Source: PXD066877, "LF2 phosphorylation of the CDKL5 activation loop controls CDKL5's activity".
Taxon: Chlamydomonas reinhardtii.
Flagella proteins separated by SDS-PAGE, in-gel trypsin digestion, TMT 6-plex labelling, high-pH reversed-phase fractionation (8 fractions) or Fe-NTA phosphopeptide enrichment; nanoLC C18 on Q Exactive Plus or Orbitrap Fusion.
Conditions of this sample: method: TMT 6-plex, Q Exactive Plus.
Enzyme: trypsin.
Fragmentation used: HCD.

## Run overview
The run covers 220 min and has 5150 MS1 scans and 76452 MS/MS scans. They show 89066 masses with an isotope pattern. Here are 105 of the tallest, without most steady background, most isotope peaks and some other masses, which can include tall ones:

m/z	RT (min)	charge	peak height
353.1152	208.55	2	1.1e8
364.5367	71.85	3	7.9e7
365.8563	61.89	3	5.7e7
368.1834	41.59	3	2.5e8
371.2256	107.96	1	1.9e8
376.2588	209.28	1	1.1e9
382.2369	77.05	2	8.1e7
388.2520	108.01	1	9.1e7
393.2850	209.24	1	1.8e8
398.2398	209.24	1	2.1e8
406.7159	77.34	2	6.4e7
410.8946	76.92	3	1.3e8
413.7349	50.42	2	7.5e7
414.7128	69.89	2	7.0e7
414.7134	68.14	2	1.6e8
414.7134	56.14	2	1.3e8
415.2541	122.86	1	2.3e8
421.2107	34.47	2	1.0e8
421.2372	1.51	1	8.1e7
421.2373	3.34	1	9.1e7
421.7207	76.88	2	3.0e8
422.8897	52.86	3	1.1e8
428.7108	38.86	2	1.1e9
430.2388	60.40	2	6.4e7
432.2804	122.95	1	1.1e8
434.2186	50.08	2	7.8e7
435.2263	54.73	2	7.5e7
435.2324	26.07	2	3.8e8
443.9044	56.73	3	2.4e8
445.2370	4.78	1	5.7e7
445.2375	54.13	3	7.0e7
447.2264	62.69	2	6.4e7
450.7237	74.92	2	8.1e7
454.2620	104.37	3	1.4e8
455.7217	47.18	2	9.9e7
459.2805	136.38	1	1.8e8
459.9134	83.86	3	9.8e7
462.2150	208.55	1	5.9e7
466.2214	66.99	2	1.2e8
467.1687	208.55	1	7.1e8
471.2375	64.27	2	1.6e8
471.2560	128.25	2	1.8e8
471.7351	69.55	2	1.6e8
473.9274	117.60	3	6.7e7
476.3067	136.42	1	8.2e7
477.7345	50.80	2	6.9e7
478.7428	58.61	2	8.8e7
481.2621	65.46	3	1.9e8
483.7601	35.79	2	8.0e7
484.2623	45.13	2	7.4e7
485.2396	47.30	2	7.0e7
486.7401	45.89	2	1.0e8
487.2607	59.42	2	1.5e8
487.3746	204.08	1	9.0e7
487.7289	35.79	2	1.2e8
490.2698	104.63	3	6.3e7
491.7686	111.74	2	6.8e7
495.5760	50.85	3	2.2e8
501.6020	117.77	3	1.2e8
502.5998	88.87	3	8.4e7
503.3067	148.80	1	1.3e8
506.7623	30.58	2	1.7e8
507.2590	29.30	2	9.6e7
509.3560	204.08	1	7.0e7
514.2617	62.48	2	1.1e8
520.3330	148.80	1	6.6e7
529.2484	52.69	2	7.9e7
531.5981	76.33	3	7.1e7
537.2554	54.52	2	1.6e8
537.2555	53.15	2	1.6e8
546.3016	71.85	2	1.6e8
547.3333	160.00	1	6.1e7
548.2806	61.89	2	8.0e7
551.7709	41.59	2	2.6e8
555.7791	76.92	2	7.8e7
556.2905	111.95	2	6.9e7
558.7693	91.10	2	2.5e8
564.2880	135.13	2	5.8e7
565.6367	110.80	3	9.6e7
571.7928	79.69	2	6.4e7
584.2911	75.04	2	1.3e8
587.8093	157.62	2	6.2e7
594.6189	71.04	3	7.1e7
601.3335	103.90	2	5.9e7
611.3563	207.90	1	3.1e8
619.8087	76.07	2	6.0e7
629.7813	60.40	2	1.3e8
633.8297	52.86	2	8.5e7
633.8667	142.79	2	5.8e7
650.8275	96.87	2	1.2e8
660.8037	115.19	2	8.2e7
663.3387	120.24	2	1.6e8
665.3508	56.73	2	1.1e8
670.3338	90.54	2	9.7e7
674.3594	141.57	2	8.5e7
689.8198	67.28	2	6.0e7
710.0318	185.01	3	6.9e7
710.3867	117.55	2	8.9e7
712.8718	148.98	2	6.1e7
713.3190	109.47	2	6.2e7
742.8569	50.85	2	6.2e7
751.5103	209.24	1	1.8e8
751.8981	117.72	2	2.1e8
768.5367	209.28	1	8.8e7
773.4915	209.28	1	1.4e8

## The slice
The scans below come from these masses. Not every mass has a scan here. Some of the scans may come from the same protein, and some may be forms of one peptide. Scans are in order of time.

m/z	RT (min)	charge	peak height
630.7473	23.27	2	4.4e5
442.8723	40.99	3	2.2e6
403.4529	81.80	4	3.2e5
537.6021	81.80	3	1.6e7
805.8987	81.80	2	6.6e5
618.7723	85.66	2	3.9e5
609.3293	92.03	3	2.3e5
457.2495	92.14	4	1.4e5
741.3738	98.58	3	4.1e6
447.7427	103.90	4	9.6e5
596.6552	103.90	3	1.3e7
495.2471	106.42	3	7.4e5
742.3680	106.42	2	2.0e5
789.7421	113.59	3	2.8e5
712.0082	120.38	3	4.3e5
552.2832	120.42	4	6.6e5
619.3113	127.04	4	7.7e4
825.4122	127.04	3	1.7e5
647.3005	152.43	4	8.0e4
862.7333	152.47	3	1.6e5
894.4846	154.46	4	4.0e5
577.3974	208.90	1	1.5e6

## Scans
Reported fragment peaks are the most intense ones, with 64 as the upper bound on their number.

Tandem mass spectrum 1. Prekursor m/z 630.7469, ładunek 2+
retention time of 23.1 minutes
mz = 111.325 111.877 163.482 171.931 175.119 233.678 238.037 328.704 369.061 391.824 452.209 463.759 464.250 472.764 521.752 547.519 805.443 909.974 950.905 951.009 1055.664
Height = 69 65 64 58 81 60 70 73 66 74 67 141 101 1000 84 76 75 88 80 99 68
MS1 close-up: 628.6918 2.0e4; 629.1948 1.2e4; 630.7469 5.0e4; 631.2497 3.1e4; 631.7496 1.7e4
Possible peptides: no reliable match

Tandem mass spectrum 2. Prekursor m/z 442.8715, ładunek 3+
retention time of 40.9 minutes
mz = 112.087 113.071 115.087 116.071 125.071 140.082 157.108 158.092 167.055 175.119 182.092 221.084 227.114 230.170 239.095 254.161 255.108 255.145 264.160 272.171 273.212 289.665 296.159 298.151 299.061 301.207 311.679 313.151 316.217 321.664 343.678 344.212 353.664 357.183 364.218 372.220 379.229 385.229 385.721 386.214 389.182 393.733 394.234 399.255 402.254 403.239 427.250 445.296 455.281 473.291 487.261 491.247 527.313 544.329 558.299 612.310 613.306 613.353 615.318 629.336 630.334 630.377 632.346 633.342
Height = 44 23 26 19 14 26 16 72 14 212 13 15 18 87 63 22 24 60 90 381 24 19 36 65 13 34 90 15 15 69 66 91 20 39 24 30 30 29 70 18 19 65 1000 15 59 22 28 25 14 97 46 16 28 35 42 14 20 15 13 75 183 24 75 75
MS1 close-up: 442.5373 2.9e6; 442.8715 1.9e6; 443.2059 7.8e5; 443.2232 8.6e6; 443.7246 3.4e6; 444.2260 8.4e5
Possible peptides: no peptide assigned

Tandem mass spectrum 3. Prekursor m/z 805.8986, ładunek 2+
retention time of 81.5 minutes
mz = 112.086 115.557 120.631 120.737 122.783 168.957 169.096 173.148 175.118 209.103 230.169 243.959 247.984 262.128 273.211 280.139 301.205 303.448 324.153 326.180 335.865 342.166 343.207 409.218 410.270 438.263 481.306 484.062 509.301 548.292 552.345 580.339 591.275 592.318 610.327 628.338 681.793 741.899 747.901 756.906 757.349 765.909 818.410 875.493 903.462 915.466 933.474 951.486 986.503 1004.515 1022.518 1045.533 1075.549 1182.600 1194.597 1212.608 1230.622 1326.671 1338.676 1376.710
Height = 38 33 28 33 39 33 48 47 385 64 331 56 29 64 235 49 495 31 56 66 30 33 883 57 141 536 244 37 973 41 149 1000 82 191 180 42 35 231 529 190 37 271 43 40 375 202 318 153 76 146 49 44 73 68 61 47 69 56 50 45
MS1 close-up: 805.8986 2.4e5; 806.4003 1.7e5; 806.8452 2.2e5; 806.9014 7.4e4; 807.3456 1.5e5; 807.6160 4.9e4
Possible peptides:
  (tmt)-AHAAPPEPST(ph)PAR [0.75]
  (tmt)-AHAAPPEPS(ph)TPAR [0.20]
Peak identities (best match):
  580.339 b4
  509.301 b3
  343.207 y3
  438.263 b2
  301.205 b1
  175.118 y1
  230.169 whole tag
  933.474 y9-H3PO4
  481.306 a3
  273.211 a1
  756.906 parent-H3PO4 2+
  610.327 y6-H3PO4
  552.345 a4
  1004.515 y10-H3PO4
  410.270 a2
  1075.549 y11-H3PO4
  326.180 y3-NH3
  209.103 HA internal
  324.153 PPE internal
  280.139 HAA internal
  169.096 AP internal
  1212.608 y12-H3PO4
  112.086 imm(R-NH3)

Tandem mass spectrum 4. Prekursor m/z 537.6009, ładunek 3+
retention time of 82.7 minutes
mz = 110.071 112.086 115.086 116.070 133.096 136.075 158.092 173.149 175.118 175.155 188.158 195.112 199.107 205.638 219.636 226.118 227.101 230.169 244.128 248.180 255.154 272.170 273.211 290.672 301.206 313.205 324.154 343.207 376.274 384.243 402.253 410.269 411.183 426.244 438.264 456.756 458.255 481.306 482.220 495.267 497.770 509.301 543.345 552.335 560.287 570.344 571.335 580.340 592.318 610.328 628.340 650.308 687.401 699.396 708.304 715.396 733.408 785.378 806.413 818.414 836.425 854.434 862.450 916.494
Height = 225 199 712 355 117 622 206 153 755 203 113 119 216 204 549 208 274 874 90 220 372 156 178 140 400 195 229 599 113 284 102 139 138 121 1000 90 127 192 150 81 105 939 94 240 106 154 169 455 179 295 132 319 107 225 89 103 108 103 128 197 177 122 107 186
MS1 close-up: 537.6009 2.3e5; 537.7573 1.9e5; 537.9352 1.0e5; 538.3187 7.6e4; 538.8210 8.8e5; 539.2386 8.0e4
Possible peptides:
  (tmt)-AHAAPPEPST(ph)PAR [0.90]
  (tmt)-AHAAPPEPS(ph)TPAR [0.05]
Peak identities (best match):
  438.264 b2
  509.301 b3
  230.169 whole tag
  175.118 y1
  343.207 y3
  219.636 b2 2+
  580.340 b4
  301.206 b1
  255.154 b3 2+
  610.328 y6-H3PO4
  227.101 PE internal
  324.154 PPE internal
  110.071 imm(H)
  199.107 PE-CO internal
  158.092 y1-NH3
  112.086 imm(R-NH3)
  481.306 a3
  273.211 a1
  836.425 y8-H3PO4
  290.672 b4 2+
  410.269 a2
  411.183 PEPS internal
  426.244 y4-H3PO4
  195.112 PP internal
  708.304 y6

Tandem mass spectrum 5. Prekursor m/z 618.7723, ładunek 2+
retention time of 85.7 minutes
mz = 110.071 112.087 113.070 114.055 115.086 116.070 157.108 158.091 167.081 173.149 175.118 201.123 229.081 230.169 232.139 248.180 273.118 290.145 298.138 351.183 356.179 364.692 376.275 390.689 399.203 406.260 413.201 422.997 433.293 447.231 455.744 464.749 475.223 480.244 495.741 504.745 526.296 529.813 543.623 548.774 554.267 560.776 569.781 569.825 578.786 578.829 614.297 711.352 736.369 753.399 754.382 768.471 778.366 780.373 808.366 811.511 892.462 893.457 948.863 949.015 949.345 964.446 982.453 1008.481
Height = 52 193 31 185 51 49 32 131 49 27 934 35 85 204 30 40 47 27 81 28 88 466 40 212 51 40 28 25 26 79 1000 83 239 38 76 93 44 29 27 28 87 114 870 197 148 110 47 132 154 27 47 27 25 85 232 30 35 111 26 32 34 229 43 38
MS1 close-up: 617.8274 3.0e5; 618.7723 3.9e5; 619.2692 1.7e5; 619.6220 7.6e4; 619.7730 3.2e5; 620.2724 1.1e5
Possible peptides:
  (ac)-ADLS(ph)PRGQDR [0.99]
Peak identities:
  455.744 y8-H3PO4 2+
  175.118 y1
  569.781 parent-H3PO4 2+
  364.692 y6 2+
  475.223 y4
  964.446 b9-H3PO4
  112.087 imm(R-NH3)
  114.055 b1
  711.352 y6-NH3
  158.091 y1-NH3
  356.179 y6-NH3 2+
  554.267 PRGQD internal
  229.081 b2
  399.203 y7-H3PO4 2+
  273.118 y2-NH3
  614.297 y5-NH3
  157.108 y1-H2O
  290.145 y2

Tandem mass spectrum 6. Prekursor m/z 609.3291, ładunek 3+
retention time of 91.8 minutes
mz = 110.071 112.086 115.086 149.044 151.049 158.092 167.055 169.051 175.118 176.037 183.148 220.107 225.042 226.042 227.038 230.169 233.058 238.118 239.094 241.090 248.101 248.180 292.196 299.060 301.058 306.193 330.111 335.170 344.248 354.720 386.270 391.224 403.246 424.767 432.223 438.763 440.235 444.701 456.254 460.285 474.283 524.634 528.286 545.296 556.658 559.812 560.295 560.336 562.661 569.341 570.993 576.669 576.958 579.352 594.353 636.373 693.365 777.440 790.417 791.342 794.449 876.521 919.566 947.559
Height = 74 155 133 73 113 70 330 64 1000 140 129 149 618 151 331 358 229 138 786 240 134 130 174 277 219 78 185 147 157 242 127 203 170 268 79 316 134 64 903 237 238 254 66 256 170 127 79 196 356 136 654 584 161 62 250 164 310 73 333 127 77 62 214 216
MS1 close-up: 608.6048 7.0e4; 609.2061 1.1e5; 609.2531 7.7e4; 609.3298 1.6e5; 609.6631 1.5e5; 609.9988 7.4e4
Possible peptides:
  (tmt)-RPQPPAAPLNS(ph)GRR [0.99]
Peak identities:
  175.118 y1
  576.669 parent-H3PO4 3+
  230.169 whole tag
  438.763 b6 2+
  594.353 b3-NH3
  354.720 b4 2+
  474.283 b7 2+
  947.559 b7
  919.566 a7
  391.224 y7-H3PO4 2+
  403.246 b5 2+
  636.373 b10 2+
  112.086 imm(R-NH3)
  386.270 b1
  306.193 b3 2+
  777.440 b13-H3PO4 2+
  158.092 y1-NH3
  876.521 b6
  579.352 b9 2+

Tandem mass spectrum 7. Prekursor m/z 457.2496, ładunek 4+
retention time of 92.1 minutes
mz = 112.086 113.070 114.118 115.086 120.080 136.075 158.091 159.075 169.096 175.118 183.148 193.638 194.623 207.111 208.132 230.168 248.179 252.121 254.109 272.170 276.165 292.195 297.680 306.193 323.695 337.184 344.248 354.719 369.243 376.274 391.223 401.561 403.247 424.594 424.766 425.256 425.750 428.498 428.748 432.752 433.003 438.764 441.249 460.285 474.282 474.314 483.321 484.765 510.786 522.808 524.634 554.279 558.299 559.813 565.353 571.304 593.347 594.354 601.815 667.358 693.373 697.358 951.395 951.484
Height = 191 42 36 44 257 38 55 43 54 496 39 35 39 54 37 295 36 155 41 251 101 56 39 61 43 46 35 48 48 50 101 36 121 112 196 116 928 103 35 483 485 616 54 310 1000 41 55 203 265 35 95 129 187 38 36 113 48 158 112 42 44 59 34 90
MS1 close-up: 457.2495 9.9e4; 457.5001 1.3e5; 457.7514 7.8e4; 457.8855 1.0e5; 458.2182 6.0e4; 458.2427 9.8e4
The same neutral mass as scan 6, at another charge and at about the same time. Shared peaks include scan 6's b3 2+, b4 2+, b5 2+, b6 2+, b7 2+ and y1.
Possible peptides:
  (tmt)-RPQPPAAPLNS(ph)GRR [0.99]
Peak identities:
  474.282 b7 2+
  438.764 b6 2+
  175.118 y1
  433.003 parent-H3PO4 4+ isotope
  432.752 parent-H3PO4 4+
  230.168 whole tag
  510.786 y10-H3PO4 2+
  112.086 imm(R-NH3)
  594.354 b3-NH3
  403.247 b5 2+
  571.304 y5-H3PO4
  391.223 y7-H3PO4 2+
  306.193 b3 2+
  483.321 b2
  158.091 y1-NH3
  169.096 PA internal
  354.719 b4 2+
  337.184 PPAA internal
  194.623 y3 2+
  297.680 b3-NH3 2+
  193.638 b1 2+
  522.808 b8 2+

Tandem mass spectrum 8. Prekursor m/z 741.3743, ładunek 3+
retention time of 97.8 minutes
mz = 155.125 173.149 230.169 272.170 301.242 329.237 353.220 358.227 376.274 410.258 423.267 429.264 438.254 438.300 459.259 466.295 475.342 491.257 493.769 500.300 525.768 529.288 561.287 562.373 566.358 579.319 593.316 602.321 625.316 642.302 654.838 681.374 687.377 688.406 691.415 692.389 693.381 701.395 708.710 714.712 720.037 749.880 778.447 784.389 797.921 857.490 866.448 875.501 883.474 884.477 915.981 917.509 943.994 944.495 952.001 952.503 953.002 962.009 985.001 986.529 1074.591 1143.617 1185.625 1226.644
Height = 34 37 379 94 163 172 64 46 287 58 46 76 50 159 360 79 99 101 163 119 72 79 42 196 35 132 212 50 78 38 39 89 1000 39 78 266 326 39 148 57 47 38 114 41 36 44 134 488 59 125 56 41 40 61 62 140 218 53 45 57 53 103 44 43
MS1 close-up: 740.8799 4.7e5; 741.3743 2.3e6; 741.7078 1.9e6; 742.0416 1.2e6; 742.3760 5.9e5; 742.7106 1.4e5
Possible peptides:
  (tmt)-VHM(ox)RPDS(ph)AQPSESVK(tmt) [0.99]
Peak identities:
  875.501 y6
  230.169 whole tag
  376.274 y1
  562.373 y3
  329.237 b1
  493.769 y7-NH3 2+
  301.242 a1
  438.300 a2
  708.710 parent-H3PO4 3+
  778.447 y5
  1143.617 y9-H3PO4
  491.257 b6 2+
  475.342 y2
  466.295 b2
  529.288 y8-NH3 2+
  691.415 y4
  625.316 b9-H3PO4 2+
  525.768 b7-H3PO4 2+
  986.529 y7-NH3
  1074.591 y8
  438.254 y6 2+
  720.037 parent-CH4SO 3+
  857.490 y6-H2O
  561.287 b8-H3PO4 2+
  917.509 b6-CH4SO

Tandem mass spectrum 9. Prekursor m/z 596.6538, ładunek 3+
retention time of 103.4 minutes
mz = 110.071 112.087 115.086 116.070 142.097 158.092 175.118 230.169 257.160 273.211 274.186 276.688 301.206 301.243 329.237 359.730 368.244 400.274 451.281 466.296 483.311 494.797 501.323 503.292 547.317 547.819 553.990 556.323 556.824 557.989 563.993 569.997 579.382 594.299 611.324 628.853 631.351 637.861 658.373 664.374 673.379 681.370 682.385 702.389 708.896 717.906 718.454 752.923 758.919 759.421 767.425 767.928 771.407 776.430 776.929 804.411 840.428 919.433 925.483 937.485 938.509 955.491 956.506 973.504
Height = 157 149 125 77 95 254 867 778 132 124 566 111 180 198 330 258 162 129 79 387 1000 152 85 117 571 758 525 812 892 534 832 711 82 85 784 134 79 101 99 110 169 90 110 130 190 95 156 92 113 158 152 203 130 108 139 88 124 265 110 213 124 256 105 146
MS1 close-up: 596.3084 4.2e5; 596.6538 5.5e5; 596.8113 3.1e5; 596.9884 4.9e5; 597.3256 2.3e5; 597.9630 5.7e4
Possible peptides:
  (tmt)-VHLRPSS(ph)AQSAAVR [0.75]
  (tmt)-VHLRPS(ph)SAQSAAVR [0.25]
Peak identities (best match):
  175.118 y1
  563.993 parent-H3PO4 3+
  230.169 whole tag
  274.186 y2
  466.296 b2
  329.237 b1
  359.730 b4-NH3 2+
  955.491 y10-H3PO4
  158.092 y1-NH3
  301.243 a1
  708.896 b12-H3PO4 2+
  673.379 b11-H3PO4 2+
  368.244 b4 2+
  110.071 imm(H)
  718.454 b4-NH3
  494.797 b7-H3PO4 2+
  112.087 imm(R-NH3)
  257.160 y2-NH3
  771.407 y8-H3PO4
  702.389 y7
  503.292 y5
  637.861 b10-H3PO4 2+
  681.370 y13-H3PO4 2+
  579.382 b3
  451.281 b6-H2O 2+
  631.351 y6

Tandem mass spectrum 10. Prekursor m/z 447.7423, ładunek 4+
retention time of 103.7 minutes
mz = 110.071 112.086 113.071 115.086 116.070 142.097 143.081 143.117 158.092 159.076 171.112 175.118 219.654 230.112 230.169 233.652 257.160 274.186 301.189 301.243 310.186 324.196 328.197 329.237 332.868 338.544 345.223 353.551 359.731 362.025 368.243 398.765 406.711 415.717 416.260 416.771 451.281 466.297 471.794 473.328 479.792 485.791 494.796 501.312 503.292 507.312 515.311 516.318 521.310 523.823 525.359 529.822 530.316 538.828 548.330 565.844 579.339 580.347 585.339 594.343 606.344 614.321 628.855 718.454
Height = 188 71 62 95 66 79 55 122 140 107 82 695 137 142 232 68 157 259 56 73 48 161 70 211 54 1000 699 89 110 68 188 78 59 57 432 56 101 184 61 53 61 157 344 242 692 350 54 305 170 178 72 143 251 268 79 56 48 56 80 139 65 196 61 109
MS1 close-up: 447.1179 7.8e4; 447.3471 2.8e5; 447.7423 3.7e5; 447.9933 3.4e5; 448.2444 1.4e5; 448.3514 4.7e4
Possible peptides:
  (tmt)-VHLRPS(ph)SAQSAAVR [0.80]
  (tmt)-VHLRPSS(ph)AQSAAVR [0.20]
Peak identities (best match):
  345.223 y3
  175.118 y1
  503.292 y5
  416.260 y4
  494.796 b7-H3PO4 2+
  274.186 y2
  530.316 b8-H3PO4 2+
  230.169 whole tag
  329.237 b1
  614.321 y6-NH3
  368.243 b4 2+
  110.071 imm(H)
  466.297 b2
  257.160 y2-NH3
  230.112 SAA internal
  158.092 y1-NH3
  594.343 b9-H3PO4 2+
  143.117 AV-CO internal
  359.731 b4-NH3 2+
  718.454 b4-NH3
  159.076 SA internal
  451.281 b6-H3PO4 2+
  115.086 AA-CO internal
  171.112 AV internal
  301.243 a1
  112.086 imm(R-NH3)
  328.197 y3-NH3
  233.652 b2 2+
  416.771 b5 2+
  143.081 AA internal

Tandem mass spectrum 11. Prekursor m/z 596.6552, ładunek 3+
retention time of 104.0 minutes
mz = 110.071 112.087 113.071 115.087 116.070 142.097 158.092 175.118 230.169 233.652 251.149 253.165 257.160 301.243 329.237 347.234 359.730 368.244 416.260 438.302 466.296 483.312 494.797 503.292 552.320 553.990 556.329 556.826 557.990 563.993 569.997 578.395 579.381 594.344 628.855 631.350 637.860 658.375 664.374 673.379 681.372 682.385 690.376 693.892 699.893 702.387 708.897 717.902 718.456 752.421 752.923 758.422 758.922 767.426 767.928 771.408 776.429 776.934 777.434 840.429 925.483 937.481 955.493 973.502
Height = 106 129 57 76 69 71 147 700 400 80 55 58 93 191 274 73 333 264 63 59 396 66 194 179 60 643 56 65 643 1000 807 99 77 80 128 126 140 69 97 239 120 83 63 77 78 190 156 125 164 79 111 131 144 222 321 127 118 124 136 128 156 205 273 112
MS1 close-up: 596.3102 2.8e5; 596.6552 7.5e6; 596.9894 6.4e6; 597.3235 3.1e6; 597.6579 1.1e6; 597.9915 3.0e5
Possible peptides:
  (tmt)-VHLRPSS(ph)AQSAAVR [0.95]
Peak identities:
  563.993 parent-H3PO4 3+
  175.118 y1
  230.169 whole tag
  466.296 b2
  359.730 b4-NH3 2+
  329.237 b1
  955.493 y10-H3PO4
  368.244 b4 2+
  673.379 b11-H3PO4 2+
  494.797 b7-H3PO4 2+
  301.243 a1
  702.387 y7
  503.292 y5
  718.456 b4-NH3
  708.897 b12-H3PO4 2+
  158.092 y1-NH3
  637.860 b10-H3PO4 2+
  112.087 imm(R-NH3)
  771.408 y8-H3PO4
  631.350 y6
  681.372 y13-H3PO4 2+
  110.071 imm(H)
  257.160 y2-NH3
  233.652 b2 2+
  594.344 b9-H3PO4 2+
  579.381 b3
  416.260 y4
  438.302 a2
  251.149 HL internal

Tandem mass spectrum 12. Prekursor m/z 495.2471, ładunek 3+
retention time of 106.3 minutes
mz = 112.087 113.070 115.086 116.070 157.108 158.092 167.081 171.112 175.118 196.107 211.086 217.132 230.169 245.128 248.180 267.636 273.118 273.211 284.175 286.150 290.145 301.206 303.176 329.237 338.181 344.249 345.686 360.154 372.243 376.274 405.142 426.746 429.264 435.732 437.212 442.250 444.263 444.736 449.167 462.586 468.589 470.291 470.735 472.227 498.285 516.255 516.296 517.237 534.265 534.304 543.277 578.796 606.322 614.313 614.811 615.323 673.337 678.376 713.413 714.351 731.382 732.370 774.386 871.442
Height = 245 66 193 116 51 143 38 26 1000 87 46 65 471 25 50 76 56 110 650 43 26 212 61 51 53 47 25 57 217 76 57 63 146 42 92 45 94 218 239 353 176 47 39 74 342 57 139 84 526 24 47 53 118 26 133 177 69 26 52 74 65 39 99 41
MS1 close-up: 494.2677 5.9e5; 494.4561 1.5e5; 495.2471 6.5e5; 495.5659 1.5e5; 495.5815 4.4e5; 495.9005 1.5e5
Possible peptides:
  (tmt)-AAGS(ph)PTRPFDR [0.98]
Peak identities:
  175.118 y1
  534.265 y4
  230.169 whole tag
  462.586 parent-H3PO4 3+
  498.285 b4-H3PO4
  112.087 imm(R-NH3)
  444.736 y7 2+
  372.243 b2
  301.206 b1
  429.264 b3
  158.092 y1-NH3
  606.322 b10-H3PO4 2+
  273.211 a1
  774.386 y6-NH3
  437.212 y3
  517.237 y4-NH3
  267.636 y4 2+
  714.351 PTRPFD internal
  673.337 y5-NH3
  217.132 PF-CO internal
  426.746 b7-H3PO4 2+
  516.255 y4-H2O
  360.154 PFD internal
  273.118 y2-NH3
  157.108 y1-H2O
  543.277 y10-H3PO4 2+
  344.249 a2
  435.732 y7-H2O 2+
  871.442 y7-NH3
  290.145 y2
  345.686 y5 2+
  245.128 PF internal

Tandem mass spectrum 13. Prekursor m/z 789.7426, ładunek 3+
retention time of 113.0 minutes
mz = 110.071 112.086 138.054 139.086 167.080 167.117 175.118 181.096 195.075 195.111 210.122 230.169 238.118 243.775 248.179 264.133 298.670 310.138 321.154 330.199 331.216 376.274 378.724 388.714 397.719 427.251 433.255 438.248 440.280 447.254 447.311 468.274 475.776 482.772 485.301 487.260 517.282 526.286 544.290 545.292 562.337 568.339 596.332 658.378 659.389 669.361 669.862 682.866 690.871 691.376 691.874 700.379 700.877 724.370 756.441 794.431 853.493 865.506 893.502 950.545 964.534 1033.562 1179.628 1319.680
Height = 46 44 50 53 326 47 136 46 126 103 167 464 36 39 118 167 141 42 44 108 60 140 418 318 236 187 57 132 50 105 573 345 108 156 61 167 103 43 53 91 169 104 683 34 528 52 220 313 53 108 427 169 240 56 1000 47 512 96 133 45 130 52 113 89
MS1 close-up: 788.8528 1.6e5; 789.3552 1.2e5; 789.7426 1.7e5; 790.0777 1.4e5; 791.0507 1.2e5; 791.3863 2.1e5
Possible peptides:
  (tmt)-THQPTVASQAS(ph)PPPPDAK(tmt) [0.95]
Peak identities:
  756.441 y5
  596.332 b3
  447.311 y2
  659.389 y4
  853.493 y6
  230.169 whole tag
  378.724 y5 2+
  468.274 b2
  388.714 b5-H2O 2+
  397.719 b5 2+
  427.251 y6 2+
  562.337 y3
  482.772 b7 2+
  298.670 b3 2+
  376.274 y1
  893.502 b6
  438.248 b6-H2O 2+
  964.534 b7
  1179.628 b9
  330.199 y4 2+
  475.776 y7 2+
  447.254 b6 2+
  568.339 a3
  517.282 b8-H2O 2+
  195.111 PP internal
  865.506 a6
  1319.680 b11-H3PO4
  331.216 b1
  1033.562 b8-H2O
  440.280 a2
  794.431 b5
  167.117 PP-CO internal
  110.071 imm(H)
  950.545 y7
  526.286 b8 2+
  310.138 PPD internal

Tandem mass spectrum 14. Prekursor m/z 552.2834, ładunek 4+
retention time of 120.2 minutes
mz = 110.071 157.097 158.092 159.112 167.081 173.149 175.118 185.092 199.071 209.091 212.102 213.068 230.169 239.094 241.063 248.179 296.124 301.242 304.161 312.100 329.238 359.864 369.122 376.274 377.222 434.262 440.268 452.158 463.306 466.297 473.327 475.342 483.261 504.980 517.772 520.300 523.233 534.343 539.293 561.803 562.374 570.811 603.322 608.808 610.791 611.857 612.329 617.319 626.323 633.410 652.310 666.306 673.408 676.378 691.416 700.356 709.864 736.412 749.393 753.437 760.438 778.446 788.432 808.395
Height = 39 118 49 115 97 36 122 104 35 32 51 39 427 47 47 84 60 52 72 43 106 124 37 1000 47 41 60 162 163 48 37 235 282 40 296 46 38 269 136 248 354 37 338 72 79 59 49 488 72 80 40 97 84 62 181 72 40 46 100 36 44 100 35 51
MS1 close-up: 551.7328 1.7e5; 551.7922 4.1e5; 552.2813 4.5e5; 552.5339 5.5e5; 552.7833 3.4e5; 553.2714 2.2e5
Against scan 8, the neutral mass is about 16.00 Da lighter. The peaks in common include that scan's b1, b2, y1, y2, y3, y4 and y5. Shifted by that mass, divided by the ion's charge: that scan's b6 2+ to 483.261.
Possible peptides:
  (tmt)-VHMRPDS(ph)AQPSESVK(tmt) [0.99]
Peak identities:
  376.274 y1
  617.319 b9-H3PO4 2+
  230.169 whole tag
  562.374 y3
  517.772 b7-H3PO4 2+
  483.261 b6 2+
  475.342 y2
  691.416 y4
  157.097 PS-CO internal
  329.238 b1
  185.092 PS internal
  778.446 y5
  167.081 PS-H2O internal
  666.306 b9 2+
  673.408 y4-H2O
  301.242 a1
  466.297 b2
  377.222 b4 2+
  736.412 b4-NH3
  760.438 y5-H2O
  110.071 imm(H)
  753.437 b4

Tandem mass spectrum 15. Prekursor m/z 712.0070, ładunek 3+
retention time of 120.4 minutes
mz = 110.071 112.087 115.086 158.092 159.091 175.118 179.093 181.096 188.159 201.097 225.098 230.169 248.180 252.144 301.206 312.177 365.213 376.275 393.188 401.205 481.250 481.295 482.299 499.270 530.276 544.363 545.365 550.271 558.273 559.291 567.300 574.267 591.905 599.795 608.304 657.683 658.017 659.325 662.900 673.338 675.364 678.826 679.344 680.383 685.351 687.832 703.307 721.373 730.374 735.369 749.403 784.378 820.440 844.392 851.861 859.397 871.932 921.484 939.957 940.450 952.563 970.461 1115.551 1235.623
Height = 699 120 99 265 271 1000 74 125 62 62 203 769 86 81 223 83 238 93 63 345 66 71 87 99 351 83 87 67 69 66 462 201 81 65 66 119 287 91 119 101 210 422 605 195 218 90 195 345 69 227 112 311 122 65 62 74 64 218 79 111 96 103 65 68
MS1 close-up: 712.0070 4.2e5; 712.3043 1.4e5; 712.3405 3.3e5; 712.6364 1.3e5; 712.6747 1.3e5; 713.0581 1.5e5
Possible peptides:
  (tmt)-GQDRDWQTAS(ph)LPASHR [0.99]
Peak identities:
  175.118 y1
  230.169 whole tag
  110.071 imm(H)
  679.344 parent-H3PO4 3+
  567.300 y5
  678.826 b10-H3PO4 2+
  530.276 b3
  401.205 b5 2+
  784.378 b5-NH3
  159.091 imm(W)
  158.092 y1-NH3
  735.369 b11-H3PO4 2+
  921.484 y9-H3PO4
  225.098 SH internal
  574.267 y10 2+
  680.383 y6
  820.440 y8-H3PO4
  112.087 imm(R-NH3)
  749.403 y7-H3PO4
  970.461 b6-NH3
  312.177 y2
  859.397 b13-H2O 2+
  558.273 b7 2+
  1235.623 y11-H3PO4
  550.271 y5-NH3
  1115.551 b7
  599.795 b8-H2O 2+
  393.188 PASH internal
  851.861 y14-NH3 2+

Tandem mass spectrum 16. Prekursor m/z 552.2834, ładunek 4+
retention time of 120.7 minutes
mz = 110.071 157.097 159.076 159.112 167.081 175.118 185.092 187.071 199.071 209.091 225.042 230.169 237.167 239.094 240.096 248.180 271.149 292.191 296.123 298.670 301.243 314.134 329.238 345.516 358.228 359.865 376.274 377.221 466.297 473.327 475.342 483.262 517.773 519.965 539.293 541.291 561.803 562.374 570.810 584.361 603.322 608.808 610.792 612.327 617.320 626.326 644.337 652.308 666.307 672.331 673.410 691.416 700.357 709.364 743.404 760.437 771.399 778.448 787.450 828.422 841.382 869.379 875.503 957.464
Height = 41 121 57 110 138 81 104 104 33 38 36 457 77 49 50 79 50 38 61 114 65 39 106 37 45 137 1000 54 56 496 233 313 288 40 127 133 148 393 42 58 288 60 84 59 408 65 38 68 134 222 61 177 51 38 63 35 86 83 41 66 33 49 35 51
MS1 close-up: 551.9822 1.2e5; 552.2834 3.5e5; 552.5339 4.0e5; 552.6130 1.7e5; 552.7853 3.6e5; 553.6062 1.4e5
Same precursor as scan 14. Shared peaks include scan 14's b4 2+, b6 2+, b9 2+, y1, y2, y3, y4 and y5.
Possible peptides:
  (tmt)-VHMRPDS(ph)AQPSESVK(tmt) [0.99]
Peak identities:
  376.274 y1
  230.169 whole tag
  617.320 b9-H3PO4 2+
  562.374 y3
  483.262 b6 2+
  517.773 b7-H3PO4 2+
  475.342 y2
  691.416 y4
  167.081 PS-H2O internal
  666.307 b9 2+
  157.097 PS-CO internal
  329.238 b1
  185.092 PS internal
  778.448 y5
  301.243 a1
  296.123 PSE-H2O internal
  673.410 y4-H2O
  466.297 b2
  377.221 b4 2+
  110.071 imm(H)
  314.134 PSE internal
  709.364 b11-H3PO4 2+
  875.503 y6
  760.437 y5-H2O

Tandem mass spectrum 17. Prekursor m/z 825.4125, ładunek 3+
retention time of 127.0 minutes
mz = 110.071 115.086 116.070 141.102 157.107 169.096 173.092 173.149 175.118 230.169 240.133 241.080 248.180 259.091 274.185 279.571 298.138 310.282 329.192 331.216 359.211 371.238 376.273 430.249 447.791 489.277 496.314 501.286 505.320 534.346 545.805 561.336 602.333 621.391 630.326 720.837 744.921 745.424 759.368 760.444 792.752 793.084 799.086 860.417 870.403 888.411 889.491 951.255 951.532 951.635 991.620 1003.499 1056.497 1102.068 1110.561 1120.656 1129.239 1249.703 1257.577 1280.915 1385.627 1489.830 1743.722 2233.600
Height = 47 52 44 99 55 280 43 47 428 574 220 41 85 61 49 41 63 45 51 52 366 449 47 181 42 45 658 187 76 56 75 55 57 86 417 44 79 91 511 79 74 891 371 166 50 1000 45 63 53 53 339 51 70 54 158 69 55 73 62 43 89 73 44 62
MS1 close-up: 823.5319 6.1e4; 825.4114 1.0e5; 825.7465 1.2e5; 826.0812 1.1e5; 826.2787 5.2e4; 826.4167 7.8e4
Possible peptides:
  (tmt)-EAAEEEPAAEEPPK(tmt)S(ph)PVR [0.99]
Peak identities:
  888.411 b6
  496.314 y7-H3PO4 2+
  230.169 whole tag
  759.368 b5
  371.238 y3
  175.118 y1
  630.326 b4
  359.211 b1
  991.620 y7-H3PO4
  169.096 PA internal
  240.133 PAA internal
  501.286 b3
  430.249 b2
  860.417 a6
  141.102 PA-CO internal
  745.424 y12-H3PO4 2+ isotope
  1385.627 b11
  744.921 y12-H3PO4 2+
  792.752 parent-H3PO4 3+
  1249.703 y9-H3PO4
  1056.497 b8
  1120.656 y8-H3PO4
  298.138 EPA internal
  259.091 EE internal
  602.333 a4
  157.107 y1-H2O
  331.216 a1
  1003.499 b15-H3PO4 2+
  870.403 b6-H2O
  274.185 y2
  447.791 y6-H3PO4 2+
  241.080 EE-H2O internal

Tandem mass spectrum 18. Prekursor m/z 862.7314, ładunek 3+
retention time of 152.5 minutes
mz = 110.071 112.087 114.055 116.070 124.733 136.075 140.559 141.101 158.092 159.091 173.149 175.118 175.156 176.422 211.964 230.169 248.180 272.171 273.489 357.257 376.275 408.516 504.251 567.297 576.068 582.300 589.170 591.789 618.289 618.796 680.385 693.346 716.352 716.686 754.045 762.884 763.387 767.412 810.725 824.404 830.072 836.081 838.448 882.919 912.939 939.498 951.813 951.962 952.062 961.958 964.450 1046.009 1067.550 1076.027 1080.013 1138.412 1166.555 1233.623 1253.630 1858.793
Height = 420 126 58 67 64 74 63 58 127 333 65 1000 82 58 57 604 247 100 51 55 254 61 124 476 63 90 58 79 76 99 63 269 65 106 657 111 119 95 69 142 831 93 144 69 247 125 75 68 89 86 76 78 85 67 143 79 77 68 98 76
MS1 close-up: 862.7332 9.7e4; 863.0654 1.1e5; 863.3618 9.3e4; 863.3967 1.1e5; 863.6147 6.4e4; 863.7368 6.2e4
Against scan 15, the neutral mass is about 452.17 Da heavier. The peaks in common include scan 15's y1, y5 and y6.
Possible peptides:
  (ac)-ADLS(ph)PRGQDRDWQTASLPASHR [0.99]
Peak identities:
  175.118 y1
  830.072 parent-H3PO4 3+
  567.297 y5
  110.071 imm(H)
  159.091 imm(W)
  912.939 y16 2+
  838.448 y8
  158.092 y1-NH3
  112.087 imm(R-NH3)
  939.498 y9
  763.387 y13 2+ isotope
  762.884 y13 2+
  618.796 b11-H3PO4 2+ isotope
  1253.630 y11
  767.412 y7
  1067.550 y10
  964.450 b9-H3PO4
  618.289 b11-H3PO4 2+
  680.385 y6
  114.055 b1

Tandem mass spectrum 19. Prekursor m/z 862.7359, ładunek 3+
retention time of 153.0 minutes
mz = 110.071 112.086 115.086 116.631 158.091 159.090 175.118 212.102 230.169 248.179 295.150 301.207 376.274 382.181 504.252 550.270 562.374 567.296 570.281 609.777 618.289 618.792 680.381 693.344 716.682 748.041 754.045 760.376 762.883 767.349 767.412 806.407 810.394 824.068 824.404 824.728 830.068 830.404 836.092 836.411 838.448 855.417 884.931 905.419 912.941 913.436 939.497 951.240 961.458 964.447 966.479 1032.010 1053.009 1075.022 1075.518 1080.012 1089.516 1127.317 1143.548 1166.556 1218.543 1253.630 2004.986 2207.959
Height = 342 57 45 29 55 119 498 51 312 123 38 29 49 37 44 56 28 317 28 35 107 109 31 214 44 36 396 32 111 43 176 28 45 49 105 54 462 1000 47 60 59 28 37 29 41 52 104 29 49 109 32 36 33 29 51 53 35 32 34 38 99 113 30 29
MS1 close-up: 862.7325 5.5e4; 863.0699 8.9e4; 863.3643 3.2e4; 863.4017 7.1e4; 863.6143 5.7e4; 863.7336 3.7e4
Same precursor as scan 18. Recurring here: that scan's y5, y6, y7, y8, y9, y11, y13 2+ and y16 2+.
Possible peptides:
  (ac)-ADLS(ph)PRGQDRDWQTASLPASHR [0.90]
Peak identities:
  830.404 parent-H3PO4 3+ isotope
  175.118 y1
  830.068 parent-H3PO4 3+
  110.071 imm(H)
  567.296 y5
  767.412 y7
  159.090 imm(W)
  1253.630 y11
  762.883 y13 2+
  964.447 b9-H3PO4
  618.792 b11-H3PO4 2+ isotope
  618.289 b11-H3PO4 2+
  939.497 y9
  838.448 y8
  112.086 imm(R-NH3)
  550.270 y5-NH3
  158.091 y1-NH3
  913.436 y16 2+ isotope
  961.458 b17-H3PO4 2+
  912.941 y16 2+
  295.150 y2-NH3
  382.181 y3-NH3
  680.381 y6

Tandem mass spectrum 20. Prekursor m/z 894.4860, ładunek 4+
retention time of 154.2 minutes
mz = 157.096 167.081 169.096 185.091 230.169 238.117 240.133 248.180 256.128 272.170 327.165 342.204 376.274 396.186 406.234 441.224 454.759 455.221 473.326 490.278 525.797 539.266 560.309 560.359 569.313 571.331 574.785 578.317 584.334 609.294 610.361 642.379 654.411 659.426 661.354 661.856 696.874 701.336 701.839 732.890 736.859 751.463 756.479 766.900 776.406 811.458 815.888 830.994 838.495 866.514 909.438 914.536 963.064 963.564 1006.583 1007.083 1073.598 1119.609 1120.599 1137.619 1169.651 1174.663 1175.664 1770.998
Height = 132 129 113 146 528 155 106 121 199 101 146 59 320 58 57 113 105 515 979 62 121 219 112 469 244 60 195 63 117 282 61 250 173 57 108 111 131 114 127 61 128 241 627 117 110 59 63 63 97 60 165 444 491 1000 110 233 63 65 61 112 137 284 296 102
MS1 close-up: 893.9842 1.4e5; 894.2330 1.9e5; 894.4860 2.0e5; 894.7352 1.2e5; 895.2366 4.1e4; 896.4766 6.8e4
Possible peptides:
  (tmt)-ERS(ph)VQPAASPSAASPPAGAK(tmt)PTGYPVSPK(tmt) via the M+2 peak [0.99]
Peak identities:
  963.564 y15 2+ isotope
  473.326 y2
  756.479 y5
  230.169 whole tag
  455.221 b5 2+
  963.064 y15 2+
  560.359 y3
  914.536 y14 2+
  376.274 y1
  1175.664 y9 isotope
  1174.663 y9
  609.294 b9-H2O 2+
  642.379 y15 3+
  569.313 b9-H3PO4 2+
  751.463 PPAGAK(tmt) internal
  1007.083 y16 2+ isotope
  539.266 b7 2+
  256.128 ASP internal
  574.785 b8 2+
  654.411 PAGAK(tmt) internal
  909.438 b5
  238.117 ASP-H2O internal
  185.091 SP internal
  327.165 PAAS internal
  1169.651 y20 2+
  157.096 SP-CO internal
  696.874 b12-H3PO4 2+
  167.081 SP-H2O internal
  736.859 b12-H2O 2+
  701.839 b11-H2O 2+ isotope
  525.797 b8-H3PO4 2+
  584.334 b3-H3PO4
  701.336 b11-H2O 2+
  169.096 PA internal
  1137.619 b9-H3PO4
  661.856 b11-H3PO4 2+ isotope
  1006.583 y16 2+
  661.354 b11-H3PO4 2+
  240.133 PAA internal
  454.759 b6-H3PO4 2+
  272.170 y3-NH3 2+
  815.888 b14-H2O 2+
  490.278 b7-H3PO4 2+
  811.458 b5-H3PO4
  342.204 b4-H3PO4 2+
  659.426 y4
  406.234 b5-H3PO4 2+

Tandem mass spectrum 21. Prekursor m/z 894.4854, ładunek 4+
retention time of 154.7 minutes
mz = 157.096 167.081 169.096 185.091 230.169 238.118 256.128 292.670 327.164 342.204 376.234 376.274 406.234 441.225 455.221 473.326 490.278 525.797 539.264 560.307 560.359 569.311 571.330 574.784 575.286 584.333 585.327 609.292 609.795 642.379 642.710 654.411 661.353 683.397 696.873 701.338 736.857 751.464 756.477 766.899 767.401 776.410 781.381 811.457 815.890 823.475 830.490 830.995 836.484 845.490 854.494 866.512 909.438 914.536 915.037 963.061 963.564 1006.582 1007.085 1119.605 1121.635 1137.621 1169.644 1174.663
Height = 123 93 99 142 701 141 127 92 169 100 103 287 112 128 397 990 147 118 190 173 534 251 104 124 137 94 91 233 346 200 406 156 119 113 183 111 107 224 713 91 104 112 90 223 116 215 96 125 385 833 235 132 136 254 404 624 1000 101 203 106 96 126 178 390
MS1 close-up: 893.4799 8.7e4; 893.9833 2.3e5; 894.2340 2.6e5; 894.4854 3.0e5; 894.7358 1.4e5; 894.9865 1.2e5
Possible peptides:
  (tmt)-ERS(ph)VQPAASPSAASPPAGAK(tmt)PTGYPVSPK(tmt) via the M+2 peak [0.99]
Peak identities:
  963.564 y15 2+ isotope
  473.326 y2
  756.477 y5
  230.169 whole tag
  963.061 y15 2+
  560.359 y3
  642.710 y15 3+ isotope
  915.037 y14 2+ isotope
  455.221 b5 2+
  1174.663 y9
  609.795 b9-H2O 2+ isotope
  376.274 y1
  914.536 y14 2+
  569.311 b9-H3PO4 2+
  609.292 b9-H2O 2+
  751.464 PPAGAK(tmt) internal
  811.457 b5-H3PO4
  1007.085 y16 2+ isotope
  642.379 y15 3+
  539.264 b7 2+
  696.873 b12-H3PO4 2+
  1169.644 y20 2+
  327.164 PAAS internal
  654.411 PAGAK(tmt) internal
  490.278 b7-H3PO4 2+
  185.091 SP internal
  238.118 ASP-H2O internal
  575.286 b8 2+ isotope
  909.438 b5
  256.128 ASP internal
  1137.621 b9-H3PO4
  830.995 y12 2+ isotope
  574.784 b8 2+
  157.096 SP-CO internal
  661.353 b11-H3PO4 2+
  525.797 b8-H3PO4 2+
  815.890 b14-H2O 2+
  683.397 b4-H3PO4
  406.234 b5-H3PO4 2+
  701.338 b11-H2O 2+
  736.857 b12-H2O 2+
  1006.582 y16 2+
  342.204 b4-H3PO4 2+
  169.096 PA internal
  830.490 y12 2+
  584.333 b3-H3PO4
  167.081 SP-H2O internal
  292.670 b3-H3PO4 2+
  781.381 b4

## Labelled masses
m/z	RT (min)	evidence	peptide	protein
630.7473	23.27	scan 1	no label	-
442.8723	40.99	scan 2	no label	-
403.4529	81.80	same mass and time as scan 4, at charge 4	(tmt)-AHAAPPEPST(ph)PAR (site uncertain)	Uncharacterized protein (A0A2K3DDV8)
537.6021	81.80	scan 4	(tmt)-AHAAPPEPST(ph)PAR (site uncertain)	Uncharacterized protein (A0A2K3DDV8)
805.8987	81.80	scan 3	(tmt)-AHAAPPEPST(ph)PAR (site uncertain)	Uncharacterized protein (A0A2K3DDV8)
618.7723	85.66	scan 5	(ac)-ADLS(ph)PRGQDR	Uncharacterized protein (A0A2K3DDV8)
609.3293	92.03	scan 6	(tmt)-RPQPPAAPLNS(ph)GRR	Uncharacterized protein (A0A2K3DDV8)
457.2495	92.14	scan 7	(tmt)-RPQPPAAPLNS(ph)GRR	Uncharacterized protein (A0A2K3DDV8)
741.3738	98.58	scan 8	(tmt)-VHM(ox)RPDS(ph)AQPSESVK(tmt)	Uncharacterized protein (A0A2K3DDV8)
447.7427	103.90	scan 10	(tmt)-VHLRPS(ph)SAQSAAVR (site uncertain)	Uncharacterized protein (A0A2K3DDV8)
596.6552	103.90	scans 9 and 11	(tmt)-VHLRPSS(ph)AQSAAVR	Uncharacterized protein (A0A2K3DDV8)
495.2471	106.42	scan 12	(tmt)-AAGS(ph)PTRPFDR	Uncharacterized protein (A0A2K3DDV8)
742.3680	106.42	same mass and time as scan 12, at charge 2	(tmt)-AAGS(ph)PTRPFDR	Uncharacterized protein (A0A2K3DDV8)
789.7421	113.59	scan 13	(tmt)-THQPTVASQAS(ph)PPPPDAK(tmt)	Uncharacterized protein (A0A2K3DDV8)
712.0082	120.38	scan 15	(tmt)-GQDRDWQTAS(ph)LPASHR	Uncharacterized protein (A0A2K3DDV8)
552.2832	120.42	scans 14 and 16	(tmt)-VHMRPDS(ph)AQPSESVK(tmt)	Uncharacterized protein (A0A2K3DDV8)
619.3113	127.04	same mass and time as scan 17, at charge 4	(tmt)-EAAEEEPAAEEPPK(tmt)S(ph)PVR	Uncharacterized protein (A0A2K3DDV8)
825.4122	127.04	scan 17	(tmt)-EAAEEEPAAEEPPK(tmt)S(ph)PVR	Uncharacterized protein (A0A2K3DDV8)
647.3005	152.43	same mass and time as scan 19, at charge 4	(ac)-ADLS(ph)PRGQDRDWQTASLPASHR	Uncharacterized protein (A0A2K3DDV8)
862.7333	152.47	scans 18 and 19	(ac)-ADLS(ph)PRGQDRDWQTASLPASHR	Uncharacterized protein (A0A2K3DDV8)
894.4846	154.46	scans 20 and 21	(tmt)-ERS(ph)VQPAASPSAASPPAGAK(tmt)PTGYPVSPK(tmt) via the M+2 peak	Uncharacterized protein (A0A2K3DDV8)
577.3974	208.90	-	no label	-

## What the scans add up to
- Scans 3, 4, 5, 6, 7, 8, 9, 10, 11, 12, 13, 14, 15, 16, 17, 18, 19, 20 and 21: 11 peptides of Uncharacterized protein (CHLRE_09g387912v5, A0A2K3DDV8). These scans cover residues 2-23, 287-297, 448-461, 477-505, 513-530, 585-597, 803-816 and 1385-1417 of its 1492 residues.